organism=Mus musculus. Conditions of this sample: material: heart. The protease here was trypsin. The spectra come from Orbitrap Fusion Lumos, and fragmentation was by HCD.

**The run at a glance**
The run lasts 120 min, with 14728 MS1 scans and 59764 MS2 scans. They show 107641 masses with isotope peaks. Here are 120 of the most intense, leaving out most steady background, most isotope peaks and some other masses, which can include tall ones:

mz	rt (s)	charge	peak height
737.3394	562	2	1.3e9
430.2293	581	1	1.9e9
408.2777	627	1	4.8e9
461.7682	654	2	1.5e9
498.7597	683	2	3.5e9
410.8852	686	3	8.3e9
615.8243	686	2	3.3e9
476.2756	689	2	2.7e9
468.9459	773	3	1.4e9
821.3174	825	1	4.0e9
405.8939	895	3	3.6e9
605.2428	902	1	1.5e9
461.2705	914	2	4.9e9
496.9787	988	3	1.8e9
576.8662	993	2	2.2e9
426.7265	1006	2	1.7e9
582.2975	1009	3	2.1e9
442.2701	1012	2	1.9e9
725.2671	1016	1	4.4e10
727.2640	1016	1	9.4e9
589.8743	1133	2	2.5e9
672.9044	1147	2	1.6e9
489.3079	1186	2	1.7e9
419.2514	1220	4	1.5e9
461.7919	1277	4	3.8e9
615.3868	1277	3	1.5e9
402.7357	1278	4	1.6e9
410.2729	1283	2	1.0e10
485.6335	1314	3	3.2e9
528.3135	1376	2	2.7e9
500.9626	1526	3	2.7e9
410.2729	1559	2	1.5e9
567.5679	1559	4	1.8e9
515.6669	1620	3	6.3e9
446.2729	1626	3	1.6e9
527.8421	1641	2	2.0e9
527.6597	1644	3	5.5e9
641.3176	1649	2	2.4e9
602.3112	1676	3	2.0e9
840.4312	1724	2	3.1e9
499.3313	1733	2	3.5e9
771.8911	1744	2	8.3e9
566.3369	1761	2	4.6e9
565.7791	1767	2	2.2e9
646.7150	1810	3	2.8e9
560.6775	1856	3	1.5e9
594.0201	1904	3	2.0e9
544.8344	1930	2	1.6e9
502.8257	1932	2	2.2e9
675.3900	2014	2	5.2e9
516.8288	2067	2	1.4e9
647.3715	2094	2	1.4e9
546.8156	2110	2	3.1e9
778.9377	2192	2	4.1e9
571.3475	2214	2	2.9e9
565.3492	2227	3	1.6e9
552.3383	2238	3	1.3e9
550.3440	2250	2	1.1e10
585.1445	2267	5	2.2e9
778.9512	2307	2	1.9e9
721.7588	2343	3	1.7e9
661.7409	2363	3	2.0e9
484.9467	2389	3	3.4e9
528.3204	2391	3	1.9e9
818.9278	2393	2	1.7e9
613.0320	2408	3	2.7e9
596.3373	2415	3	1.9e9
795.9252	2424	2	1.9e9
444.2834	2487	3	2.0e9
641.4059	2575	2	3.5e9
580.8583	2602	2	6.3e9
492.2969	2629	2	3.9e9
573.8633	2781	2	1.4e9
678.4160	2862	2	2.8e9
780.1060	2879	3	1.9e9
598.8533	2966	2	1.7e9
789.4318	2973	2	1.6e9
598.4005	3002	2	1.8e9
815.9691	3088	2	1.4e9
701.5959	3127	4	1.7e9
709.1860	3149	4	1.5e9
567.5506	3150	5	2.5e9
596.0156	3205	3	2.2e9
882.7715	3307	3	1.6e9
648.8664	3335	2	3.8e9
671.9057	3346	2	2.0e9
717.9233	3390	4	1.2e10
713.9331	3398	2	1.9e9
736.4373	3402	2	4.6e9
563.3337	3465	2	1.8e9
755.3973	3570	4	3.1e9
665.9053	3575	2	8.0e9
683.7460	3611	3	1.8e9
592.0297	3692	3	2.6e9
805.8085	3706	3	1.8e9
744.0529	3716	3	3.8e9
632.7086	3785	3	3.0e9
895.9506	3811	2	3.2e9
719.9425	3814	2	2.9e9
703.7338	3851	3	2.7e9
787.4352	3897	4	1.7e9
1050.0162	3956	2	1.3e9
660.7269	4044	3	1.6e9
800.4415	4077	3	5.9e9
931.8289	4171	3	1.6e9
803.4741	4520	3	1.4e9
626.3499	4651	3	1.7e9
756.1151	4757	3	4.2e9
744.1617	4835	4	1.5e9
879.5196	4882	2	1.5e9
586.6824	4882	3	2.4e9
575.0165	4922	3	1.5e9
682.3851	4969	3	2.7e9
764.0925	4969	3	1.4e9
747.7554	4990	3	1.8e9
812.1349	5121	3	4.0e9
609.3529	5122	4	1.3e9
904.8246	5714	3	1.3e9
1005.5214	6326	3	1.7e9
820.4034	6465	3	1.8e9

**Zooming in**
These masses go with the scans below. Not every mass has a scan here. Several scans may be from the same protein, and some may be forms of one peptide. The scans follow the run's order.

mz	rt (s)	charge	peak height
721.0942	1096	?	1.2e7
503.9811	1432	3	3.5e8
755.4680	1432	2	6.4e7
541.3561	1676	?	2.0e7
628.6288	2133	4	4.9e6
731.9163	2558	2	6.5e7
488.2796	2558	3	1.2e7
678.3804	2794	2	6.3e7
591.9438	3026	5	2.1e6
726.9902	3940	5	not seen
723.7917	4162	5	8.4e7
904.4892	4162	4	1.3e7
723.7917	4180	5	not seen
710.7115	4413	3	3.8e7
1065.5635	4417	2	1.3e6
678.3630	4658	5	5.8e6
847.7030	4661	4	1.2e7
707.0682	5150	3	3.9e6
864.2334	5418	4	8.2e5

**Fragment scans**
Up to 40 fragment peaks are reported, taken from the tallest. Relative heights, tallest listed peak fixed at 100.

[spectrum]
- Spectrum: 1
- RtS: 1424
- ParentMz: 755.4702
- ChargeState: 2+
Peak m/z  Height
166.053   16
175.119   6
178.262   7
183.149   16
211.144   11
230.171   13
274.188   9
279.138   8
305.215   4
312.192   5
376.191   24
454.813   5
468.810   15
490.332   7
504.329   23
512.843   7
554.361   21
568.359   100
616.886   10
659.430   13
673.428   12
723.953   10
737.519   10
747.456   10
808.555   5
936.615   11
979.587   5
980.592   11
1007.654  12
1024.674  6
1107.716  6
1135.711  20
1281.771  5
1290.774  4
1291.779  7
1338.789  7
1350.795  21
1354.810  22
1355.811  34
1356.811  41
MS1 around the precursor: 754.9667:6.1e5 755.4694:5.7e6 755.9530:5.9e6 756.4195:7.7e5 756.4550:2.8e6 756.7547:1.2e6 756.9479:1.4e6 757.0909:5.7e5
First choice: [+304.2071]-LK[+304.2071]EQEVR
Posterior probability: 70%
Runners-up: something unlisted (confidence 30%)
Source protein: NADH dehydrogenase [ubiquinone] 1 beta subcomplex subunit 5, mitochondrial (Ndufb5, Q9CQH3), if the peptide is right
Interpreted peaks: 175.119 is y1, 274.188 is y2, 1107.716 is b4, 554.361 is b4++, 305.215 is whole tag
Further peaks fit a co-eluting peptide: [+304.2071]-K[+304.2071]AQAQPIM[+15.9949] (2+, m/z 755.95): 166.053 is y1, 279.138 is y2, 376.191 is y3, 808.555 is b2, 936.615 is b3, 1007.654 is b4, 1135.711 is b5

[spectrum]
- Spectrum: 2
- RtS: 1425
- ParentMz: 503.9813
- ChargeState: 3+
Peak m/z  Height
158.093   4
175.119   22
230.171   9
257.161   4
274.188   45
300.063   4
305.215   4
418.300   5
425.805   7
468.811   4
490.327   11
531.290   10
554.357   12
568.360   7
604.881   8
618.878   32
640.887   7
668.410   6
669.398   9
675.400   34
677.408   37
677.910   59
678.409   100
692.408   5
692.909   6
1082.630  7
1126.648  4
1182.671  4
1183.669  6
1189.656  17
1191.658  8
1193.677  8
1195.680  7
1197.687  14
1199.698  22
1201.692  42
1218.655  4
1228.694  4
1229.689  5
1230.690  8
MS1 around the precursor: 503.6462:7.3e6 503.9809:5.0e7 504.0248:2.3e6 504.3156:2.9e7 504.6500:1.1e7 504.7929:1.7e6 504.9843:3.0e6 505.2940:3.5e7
First choice: [+304.2071]-LK[+304.2071]EQEVR
Posterior probability: 99%
Runners-up: none in contention
Source protein: NADH dehydrogenase [ubiquinone] 1 beta subcomplex subunit 5, mitochondrial (Ndufb5, Q9CQH3)
Interpreted peaks: 175.119 is y1, 274.188 is y2, 531.290 is y4, 418.300 is b1, 425.805 is b2++, 490.327 is b3++, 554.357 is b4++, 618.878 is b5++, 668.410 is b6++, 158.093 is y1-NH3, 257.161 is y2-NH3, 305.215 is whole tag

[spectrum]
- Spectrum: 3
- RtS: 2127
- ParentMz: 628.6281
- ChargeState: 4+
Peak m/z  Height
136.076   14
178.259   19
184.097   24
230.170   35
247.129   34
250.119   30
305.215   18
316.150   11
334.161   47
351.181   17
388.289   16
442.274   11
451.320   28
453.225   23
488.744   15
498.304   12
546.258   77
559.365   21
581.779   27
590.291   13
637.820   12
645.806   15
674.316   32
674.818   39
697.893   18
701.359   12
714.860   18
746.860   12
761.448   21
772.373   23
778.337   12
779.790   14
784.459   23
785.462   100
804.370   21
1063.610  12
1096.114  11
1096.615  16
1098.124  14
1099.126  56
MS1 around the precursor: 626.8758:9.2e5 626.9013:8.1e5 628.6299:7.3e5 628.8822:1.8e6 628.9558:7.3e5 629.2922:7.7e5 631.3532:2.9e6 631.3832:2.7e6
First choice: [+304.2071]-EK[+304.2071]ELGNDAYK[+304.2071]K[+304.2071]
Posterior probability: 90%
Runners-up: none in contention
Source protein: Stress-induced-phosphoprotein 1 (Stip1, Q60864)
Interpreted peaks: 451.320 is y1, 559.365 is y4++, 498.304 is b3++, 697.893 is b7++, 136.076 is immonium Y, 305.215 is whole tag

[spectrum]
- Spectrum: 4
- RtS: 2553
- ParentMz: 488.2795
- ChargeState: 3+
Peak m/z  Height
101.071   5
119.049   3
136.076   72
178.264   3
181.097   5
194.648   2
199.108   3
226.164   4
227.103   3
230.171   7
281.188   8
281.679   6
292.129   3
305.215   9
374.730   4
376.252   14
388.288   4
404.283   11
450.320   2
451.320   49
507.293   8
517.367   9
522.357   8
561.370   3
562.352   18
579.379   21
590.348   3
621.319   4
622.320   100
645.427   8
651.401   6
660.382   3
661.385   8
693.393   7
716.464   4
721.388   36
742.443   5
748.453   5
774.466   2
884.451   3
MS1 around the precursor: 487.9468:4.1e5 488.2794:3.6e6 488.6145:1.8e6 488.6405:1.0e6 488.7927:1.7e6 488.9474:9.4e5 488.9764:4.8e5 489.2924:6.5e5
First choice: [+304.2071]-AMDVYQK[+304.2071]
Posterior probability: 99%
Runners-up: none in contention
Source protein: Stress-induced-phosphoprotein 1 (Stip1, Q60864)
Interpreted peaks: 451.320 is y1, 226.164 is y1++, 579.379 is y2, 742.443 is y3, 376.252 is b1, 507.293 is b2, 622.320 is b3, 721.388 is b4, 884.451 is b5, 561.370 is y2-H2O, 562.352 is y2-NH3, 281.679 is y2-NH3++, 693.393 is a4, 292.129 is internal YQ, 101.071 is immonium Q, 136.076 is immonium Y, 305.215 is whole tag

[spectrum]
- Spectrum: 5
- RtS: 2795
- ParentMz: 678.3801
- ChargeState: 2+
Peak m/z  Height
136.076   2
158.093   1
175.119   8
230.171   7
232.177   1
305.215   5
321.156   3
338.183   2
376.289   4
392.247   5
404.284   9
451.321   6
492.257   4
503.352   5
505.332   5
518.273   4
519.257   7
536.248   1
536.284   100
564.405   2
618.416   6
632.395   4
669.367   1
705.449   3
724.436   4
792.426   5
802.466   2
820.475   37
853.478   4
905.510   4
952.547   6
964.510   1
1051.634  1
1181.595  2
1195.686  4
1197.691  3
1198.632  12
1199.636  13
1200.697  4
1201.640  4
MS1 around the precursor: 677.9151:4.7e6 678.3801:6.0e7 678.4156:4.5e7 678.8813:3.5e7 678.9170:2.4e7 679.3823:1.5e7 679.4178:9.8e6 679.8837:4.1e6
First choice: [+304.2071]-SLLSDPTYR
Posterior probability: 99%
Runners-up: none in contention
Source protein: Stress-induced-phosphoprotein 1 (Stip1, Q60864)
Interpreted peaks: 175.119 is y1, 338.183 is y2, 536.284 is y4, 964.510 is y8, 392.247 is b1, 505.332 is b2, 618.416 is b3, 705.449 is b4, 820.475 is b5, 158.093 is y1-NH3, 321.156 is y2-NH3, 518.273 is y4-H2O, 519.257 is y4-NH3, 802.466 is b5-H2O, 669.367 is precursor-H2O++, 136.076 is immonium Y, 305.215 is whole tag

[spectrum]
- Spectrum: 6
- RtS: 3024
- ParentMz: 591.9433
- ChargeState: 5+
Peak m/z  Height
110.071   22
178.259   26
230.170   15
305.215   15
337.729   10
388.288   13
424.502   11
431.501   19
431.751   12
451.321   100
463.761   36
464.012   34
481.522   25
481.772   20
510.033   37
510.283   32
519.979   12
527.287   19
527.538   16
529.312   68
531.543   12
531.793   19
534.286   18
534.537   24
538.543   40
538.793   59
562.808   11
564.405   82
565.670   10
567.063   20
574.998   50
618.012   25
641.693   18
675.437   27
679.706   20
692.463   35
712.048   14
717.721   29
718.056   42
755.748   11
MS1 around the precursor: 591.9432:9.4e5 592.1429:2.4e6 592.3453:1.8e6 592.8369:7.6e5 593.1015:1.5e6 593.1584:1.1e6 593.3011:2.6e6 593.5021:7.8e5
First choice: [+304.2071]-RTYEEGLK[+304.2071]HEANNLQLK[+304.2071]
Posterior probability: 85%
Runners-up: something unlisted (confidence 15%)
Source protein: Stress-induced-phosphoprotein 1 (Stip1, Q60864)
Interpreted peaks: 451.321 is y1, 564.405 is y2, 692.463 is y3, 529.312 is b8+++, 574.998 is b9+++, 618.012 is b10+++, 641.693 is b11+++, 679.706 is b12+++, 717.721 is b13+++, 675.437 is y3-NH3, 110.071 is immonium H, 305.215 is whole tag, 718.056 is b13+++ isotope

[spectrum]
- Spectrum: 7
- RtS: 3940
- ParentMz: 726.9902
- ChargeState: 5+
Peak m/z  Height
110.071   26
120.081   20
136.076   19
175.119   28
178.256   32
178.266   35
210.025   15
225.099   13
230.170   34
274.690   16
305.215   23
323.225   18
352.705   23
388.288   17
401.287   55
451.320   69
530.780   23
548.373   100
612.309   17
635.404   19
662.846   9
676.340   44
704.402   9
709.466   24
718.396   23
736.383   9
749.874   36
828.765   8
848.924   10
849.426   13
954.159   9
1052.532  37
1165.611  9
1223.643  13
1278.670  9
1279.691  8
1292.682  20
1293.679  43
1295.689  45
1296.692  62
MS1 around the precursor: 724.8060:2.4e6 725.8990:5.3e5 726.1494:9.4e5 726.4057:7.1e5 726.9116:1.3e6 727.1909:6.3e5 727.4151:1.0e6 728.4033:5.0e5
First choice: [+304.2071]-ARGDGPW[+15.9949]YQFPTPEK[+304.2071]EFIDHSPK[+304.2071]
Posterior probability: 30%
Runners-up: [+304.2071]-ARGDGP[+15.9949]WYQFPTPEK[+304.2071]EFIDHSPK[+304.2071] (confidence 10%); something unlisted (confidence 60%)
The fragments leave the site open.
Source protein: NADH dehydrogenase [ubiquinone] 1 beta subcomplex subunit 5, mitochondrial (Ndufb5, Q9CQH3), if the peptide is right
Interpreted peaks for the first candidate: 451.320 is y1, 548.373 is y2, 274.690 is y2++, 635.404 is y3, 704.402 is b4, 352.705 is b4++, 530.780 is b7++, 612.309 is b8++, 676.340 is b9++, 749.874 is b10++, 848.924 is b12++, 828.765 is b16+++, 225.099 is internal HS, 110.071 is immonium H, 120.081 is immonium F, 136.076 is immonium Y, 305.215 is whole tag, 849.426 is b12++ isotope

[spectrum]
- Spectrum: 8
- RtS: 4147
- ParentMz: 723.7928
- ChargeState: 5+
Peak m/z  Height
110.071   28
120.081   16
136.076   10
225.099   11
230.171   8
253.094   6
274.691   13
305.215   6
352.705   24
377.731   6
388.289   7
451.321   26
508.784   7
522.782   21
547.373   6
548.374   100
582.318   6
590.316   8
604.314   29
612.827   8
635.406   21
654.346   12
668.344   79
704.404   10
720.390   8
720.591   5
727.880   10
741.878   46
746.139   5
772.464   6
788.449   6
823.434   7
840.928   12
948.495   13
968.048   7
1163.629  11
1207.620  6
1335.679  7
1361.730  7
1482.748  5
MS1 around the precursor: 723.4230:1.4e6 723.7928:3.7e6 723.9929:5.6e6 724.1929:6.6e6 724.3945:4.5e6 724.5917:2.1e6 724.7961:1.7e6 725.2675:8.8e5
First choice: [+304.2071]-ARGDGPWYQFPTPEK[+304.2071]EFIDHSPK[+304.2071]
Posterior probability: 99%
Runners-up: none in contention
Source protein: NADH dehydrogenase [ubiquinone] 1 beta subcomplex subunit 5, mitochondrial (Ndufb5, Q9CQH3)
Interpreted peaks: 451.321 is y1, 548.374 is y2, 274.691 is y2++, 635.406 is y3, 772.464 is y4, 968.048 is y11++, 704.404 is b4, 352.705 is b4++, 522.782 is b7++, 1207.620 is b8, 604.314 is b8++, 1335.679 is b9, 668.344 is b9++, 1482.748 is b10, 741.878 is b10++, 840.928 is b12++, 823.434 is b16+++, 948.495 is b19+++, 377.731 is y4-H2O++, 720.390 is precursor-NH3^5, 225.099 is internal HS, 253.094 is internal DH, 788.449 is internal PEK[+304.2071]E, 110.071 is immonium H, 120.081 is immonium F, 136.076 is immonium Y, 305.215 is whole tag, 720.591 is precursor-NH3^5 isotope

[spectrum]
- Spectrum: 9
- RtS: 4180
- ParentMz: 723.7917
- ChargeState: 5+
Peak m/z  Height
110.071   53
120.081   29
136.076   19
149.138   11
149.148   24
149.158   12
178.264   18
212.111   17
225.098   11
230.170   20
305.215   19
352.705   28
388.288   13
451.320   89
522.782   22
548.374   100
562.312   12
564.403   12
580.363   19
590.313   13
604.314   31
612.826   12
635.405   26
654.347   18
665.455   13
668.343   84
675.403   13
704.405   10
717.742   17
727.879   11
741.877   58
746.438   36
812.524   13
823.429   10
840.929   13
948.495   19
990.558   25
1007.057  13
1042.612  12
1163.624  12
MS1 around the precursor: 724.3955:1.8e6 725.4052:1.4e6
Same precursor as scan 8. Shared peaks include scan 8's b9++, b10++, b12++, b16+++, b19+++, y1, y2 and y3.
First choice: [+304.2071]-ARGDGPWYQFPTPEK[+304.2071]EFIDHSPK[+304.2071]
Posterior probability: 99%
Runners-up: none in contention
Source protein: NADH dehydrogenase [ubiquinone] 1 beta subcomplex subunit 5, mitochondrial (Ndufb5, Q9CQH3)
Interpreted peaks: 451.320 is y1, 548.374 is y2, 635.405 is y3, 704.405 is b4, 352.705 is b4++, 522.782 is b7++, 604.314 is b8++, 668.343 is b9++, 741.877 is b10++, 840.929 is b12++, 823.429 is b16+++, 948.495 is b19+++, 225.098 is internal HS, 110.071 is immonium H, 120.081 is immonium F, 136.076 is immonium Y, 305.215 is whole tag

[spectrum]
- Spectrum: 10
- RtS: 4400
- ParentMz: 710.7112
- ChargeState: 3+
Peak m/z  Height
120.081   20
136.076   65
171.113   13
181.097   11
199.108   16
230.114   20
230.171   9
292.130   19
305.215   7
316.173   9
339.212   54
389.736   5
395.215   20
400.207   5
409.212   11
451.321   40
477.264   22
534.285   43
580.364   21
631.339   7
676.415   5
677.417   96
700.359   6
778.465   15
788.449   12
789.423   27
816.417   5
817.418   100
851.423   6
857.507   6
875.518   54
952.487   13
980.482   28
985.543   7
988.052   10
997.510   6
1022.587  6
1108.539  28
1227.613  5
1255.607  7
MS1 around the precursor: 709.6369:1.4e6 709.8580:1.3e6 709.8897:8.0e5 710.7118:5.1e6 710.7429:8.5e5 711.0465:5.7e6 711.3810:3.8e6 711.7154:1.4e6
First choice: [+304.2071]-GDGPWYQFPTPEK[+304.2071]
Posterior probability: 99%
Runners-up: none in contention
Source protein: NADH dehydrogenase [ubiquinone] 1 beta subcomplex subunit 5, mitochondrial (Ndufb5, Q9CQH3)
Interpreted peaks: 451.321 is y1, 580.364 is y2, 677.417 is y3, 339.212 is y3++, 778.465 is y4, 389.736 is y4++, 875.518 is y5, 1022.587 is y6, 477.264 is b2, 534.285 is b3, 631.339 is b4, 817.418 is b5, 980.482 is b6, 1108.539 is b7, 1255.607 is b8, 857.507 is y5-H2O, 789.423 is a5, 952.487 is a6, 1227.613 is a8, 171.113 is internal PT-CO, 181.097 is internal PT-H2O, 199.108 is internal PT, 292.130 is internal YQ, 120.081 is immonium F, 136.076 is immonium Y, 305.215 is whole tag

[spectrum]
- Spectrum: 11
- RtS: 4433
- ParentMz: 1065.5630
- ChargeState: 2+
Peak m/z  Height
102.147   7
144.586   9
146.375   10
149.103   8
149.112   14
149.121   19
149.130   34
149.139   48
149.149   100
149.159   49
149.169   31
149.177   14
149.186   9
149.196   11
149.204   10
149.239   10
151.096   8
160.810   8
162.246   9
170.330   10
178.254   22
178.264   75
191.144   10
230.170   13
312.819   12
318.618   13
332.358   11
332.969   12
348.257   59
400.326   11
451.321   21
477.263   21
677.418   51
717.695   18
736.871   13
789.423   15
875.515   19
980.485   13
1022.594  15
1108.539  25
Same neutral mass as scan 10, at another charge. The peaks in common include that scan's b2, b6, b7, y1, y3, y5 and y6.
First choice: [+304.2071]-GDGPWYQFPTPEK[+304.2071]
Posterior probability: 99%
Runners-up: none in contention
Source protein: NADH dehydrogenase [ubiquinone] 1 beta subcomplex subunit 5, mitochondrial (Ndufb5, Q9CQH3)
Interpreted peaks: 451.321 is y1, 677.418 is y3, 875.515 is y5, 1022.594 is y6, 477.263 is b2, 980.485 is b6, 1108.539 is b7

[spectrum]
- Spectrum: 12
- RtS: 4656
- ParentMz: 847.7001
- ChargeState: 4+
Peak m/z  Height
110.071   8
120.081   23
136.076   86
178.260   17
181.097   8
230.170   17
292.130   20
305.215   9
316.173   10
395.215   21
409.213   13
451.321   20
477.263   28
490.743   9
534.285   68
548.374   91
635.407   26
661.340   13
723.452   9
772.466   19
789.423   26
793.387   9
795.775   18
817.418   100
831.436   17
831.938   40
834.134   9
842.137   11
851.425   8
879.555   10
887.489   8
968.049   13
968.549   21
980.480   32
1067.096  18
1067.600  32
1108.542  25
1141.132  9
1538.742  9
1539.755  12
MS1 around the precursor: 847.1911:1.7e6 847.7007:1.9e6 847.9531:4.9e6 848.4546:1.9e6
Against scan 9, this peptide measures about 227.15 Da lighter. The peaks in common include that scan's y1, y2 and y3. Shifted by that mass: that scan's b4 to 477.263 (b2 here).
First choice: [+304.2071]-GDGPWYQFPTPEK[+304.2071]EFIDHSPK[+304.2071]
Posterior probability: 99%
Runners-up: none in contention
Source protein: NADH dehydrogenase [ubiquinone] 1 beta subcomplex subunit 5, mitochondrial (Ndufb5, Q9CQH3)
Interpreted peaks: 451.321 is y1, 548.374 is y2, 635.407 is y3, 772.466 is y4, 887.489 is y5, 968.049 is y11++, 1067.096 is y13++, 477.263 is b2, 534.285 is b3, 817.418 is b5, 980.480 is b6, 1108.542 is b7, 789.423 is a5, 292.130 is internal YQ, 110.071 is immonium H, 120.081 is immonium F, 136.076 is immonium Y, 305.215 is whole tag, 968.549 is y11++ isotope, 1067.600 is y13++ isotope

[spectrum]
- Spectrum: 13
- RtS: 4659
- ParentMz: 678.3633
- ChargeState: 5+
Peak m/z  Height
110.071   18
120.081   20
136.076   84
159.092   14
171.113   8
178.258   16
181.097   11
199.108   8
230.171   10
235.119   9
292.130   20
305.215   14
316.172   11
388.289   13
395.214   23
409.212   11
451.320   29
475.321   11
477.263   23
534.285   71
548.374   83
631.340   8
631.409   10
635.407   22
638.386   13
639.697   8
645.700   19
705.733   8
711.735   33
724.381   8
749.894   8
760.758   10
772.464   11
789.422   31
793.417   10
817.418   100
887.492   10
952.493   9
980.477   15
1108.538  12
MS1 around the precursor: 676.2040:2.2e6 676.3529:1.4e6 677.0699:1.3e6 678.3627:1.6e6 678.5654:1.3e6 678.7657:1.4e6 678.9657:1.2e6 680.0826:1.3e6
The same neutral mass as scan 12, at another charge and at about the same time. Shared peaks include scan 12's b5, b6, b7, y1, y2, y3, y4 and y5.
First choice: [+304.2071]-GDGPWYQFPTPEK[+304.2071]EFIDHSPK[+304.2071]
Posterior probability: 99%
Runners-up: none in contention
Source protein: NADH dehydrogenase [ubiquinone] 1 beta subcomplex subunit 5, mitochondrial (Ndufb5, Q9CQH3)
Interpreted peaks: 451.320 is y1, 548.374 is y2, 635.407 is y3, 772.464 is y4, 887.492 is y5, 645.700 is y11+++, 711.735 is y13+++, 760.758 is y14+++, 477.263 is b2, 534.285 is b3, 631.340 is b4, 817.418 is b5, 980.477 is b6, 1108.538 is b7, 789.422 is a5, 952.493 is a6, 171.113 is internal PT-CO, 181.097 is internal PT-H2O, 199.108 is internal PT, 292.130 is internal YQ, 110.071 is immonium H, 120.081 is immonium F, 136.076 is immonium Y, 159.092 is immonium W, 305.215 is whole tag

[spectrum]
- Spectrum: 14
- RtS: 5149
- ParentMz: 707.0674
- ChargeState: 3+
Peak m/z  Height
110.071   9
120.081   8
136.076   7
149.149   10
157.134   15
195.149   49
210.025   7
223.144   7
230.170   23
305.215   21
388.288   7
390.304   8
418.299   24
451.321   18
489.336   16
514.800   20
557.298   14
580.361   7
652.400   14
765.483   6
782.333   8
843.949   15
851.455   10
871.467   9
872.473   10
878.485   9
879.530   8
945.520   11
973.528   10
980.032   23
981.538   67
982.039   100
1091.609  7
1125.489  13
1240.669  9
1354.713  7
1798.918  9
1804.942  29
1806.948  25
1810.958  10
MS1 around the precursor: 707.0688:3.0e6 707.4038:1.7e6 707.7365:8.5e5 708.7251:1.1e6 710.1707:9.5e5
First choice: no peptide assigned

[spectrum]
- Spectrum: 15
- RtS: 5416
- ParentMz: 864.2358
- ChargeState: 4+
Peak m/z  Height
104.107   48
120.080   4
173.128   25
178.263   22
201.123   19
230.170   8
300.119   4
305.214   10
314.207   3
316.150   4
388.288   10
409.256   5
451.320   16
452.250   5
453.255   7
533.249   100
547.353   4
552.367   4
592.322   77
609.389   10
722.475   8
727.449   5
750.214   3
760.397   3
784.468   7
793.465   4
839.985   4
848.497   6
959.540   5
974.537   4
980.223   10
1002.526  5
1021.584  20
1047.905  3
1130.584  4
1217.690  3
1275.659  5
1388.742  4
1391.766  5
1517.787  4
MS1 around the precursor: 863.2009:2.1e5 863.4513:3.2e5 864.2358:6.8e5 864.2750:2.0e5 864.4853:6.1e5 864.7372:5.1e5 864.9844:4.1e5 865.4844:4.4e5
First choice: SLLSDPTYRELIEQLQNK[+304.2071]PSDLGTK[+304.2071]
Posterior probability: 99%
Runners-up: none in contention
Source protein: Stress-induced-phosphoprotein 1 (Stip1, Q60864)
Interpreted peaks: 451.320 is y1, 552.367 is y2, 609.389 is y3, 722.475 is y4, 1021.584 is y7, 727.449 is y8++, 784.468 is y9++, 848.497 is y10++, 980.223 is y20+++, 201.123 is b2, 314.207 is b3, 1275.659 is b11, 1388.742 is b12, 1517.787 is b13, 839.985 is y10-NH3++, 173.128 is a2, 300.119 is internal SDP, 316.150 is internal LSD, 760.397 is internal PTYREL, 305.214 is whole tag

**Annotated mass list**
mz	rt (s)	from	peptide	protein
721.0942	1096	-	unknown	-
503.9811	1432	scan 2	[+304.2071]-LK[+304.2071]EQEVR	Ndufb5
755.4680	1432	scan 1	[+304.2071]-LK[+304.2071]EQEVR (uncertain)	Ndufb5, if the peptide is right
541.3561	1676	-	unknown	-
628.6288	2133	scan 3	[+304.2071]-EK[+304.2071]ELGNDAYK[+304.2071]K[+304.2071]	Stip1
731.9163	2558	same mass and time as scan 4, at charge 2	[+304.2071]-AMDVYQK[+304.2071]	Stip1
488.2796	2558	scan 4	[+304.2071]-AMDVYQK[+304.2071]	Stip1
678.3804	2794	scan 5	[+304.2071]-SLLSDPTYR	Stip1
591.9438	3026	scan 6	[+304.2071]-RTYEEGLK[+304.2071]HEANNLQLK[+304.2071]	Stip1
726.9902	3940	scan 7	[+304.2071]-ARGDGPW[+15.9949]YQFPTPEK[+304.2071]EFIDHSPK[+304.2071] (only a guess)	Ndufb5, if the peptide is right
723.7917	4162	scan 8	[+304.2071]-ARGDGPWYQFPTPEK[+304.2071]EFIDHSPK[+304.2071]	Ndufb5
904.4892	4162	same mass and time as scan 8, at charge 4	[+304.2071]-ARGDGPWYQFPTPEK[+304.2071]EFIDHSPK[+304.2071]	Ndufb5
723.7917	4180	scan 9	[+304.2071]-ARGDGPWYQFPTPEK[+304.2071]EFIDHSPK[+304.2071]	Ndufb5
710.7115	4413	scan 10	[+304.2071]-GDGPWYQFPTPEK[+304.2071]	Ndufb5
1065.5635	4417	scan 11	[+304.2071]-GDGPWYQFPTPEK[+304.2071]	Ndufb5
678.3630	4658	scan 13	[+304.2071]-GDGPWYQFPTPEK[+304.2071]EFIDHSPK[+304.2071]	Ndufb5
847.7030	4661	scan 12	[+304.2071]-GDGPWYQFPTPEK[+304.2071]EFIDHSPK[+304.2071]	Ndufb5
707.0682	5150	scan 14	unknown	-
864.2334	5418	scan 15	SLLSDPTYRELIEQLQNK[+304.2071]PSDLGTK[+304.2071]	Stip1

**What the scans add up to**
- Scans 2, 8, 9, 10, 11, 12 and 13: 4 peptides of NADH dehydrogenase [ubiquinone] 1 beta subcomplex subunit 5, mitochondrial (Ndufb5, Q9CQH3). These scans cover residues 151-157 and 162-184 of its 189 residues. Scans 1 and 7 may belong here too.
- Scans 3, 4, 5, 6 and 15: 5 peptides of Stress-induced-phosphoprotein 1 (Stip1, Q60864). These scans cover residues 93-109, 145-169, 228-238 and 447-453 of its 543 residues.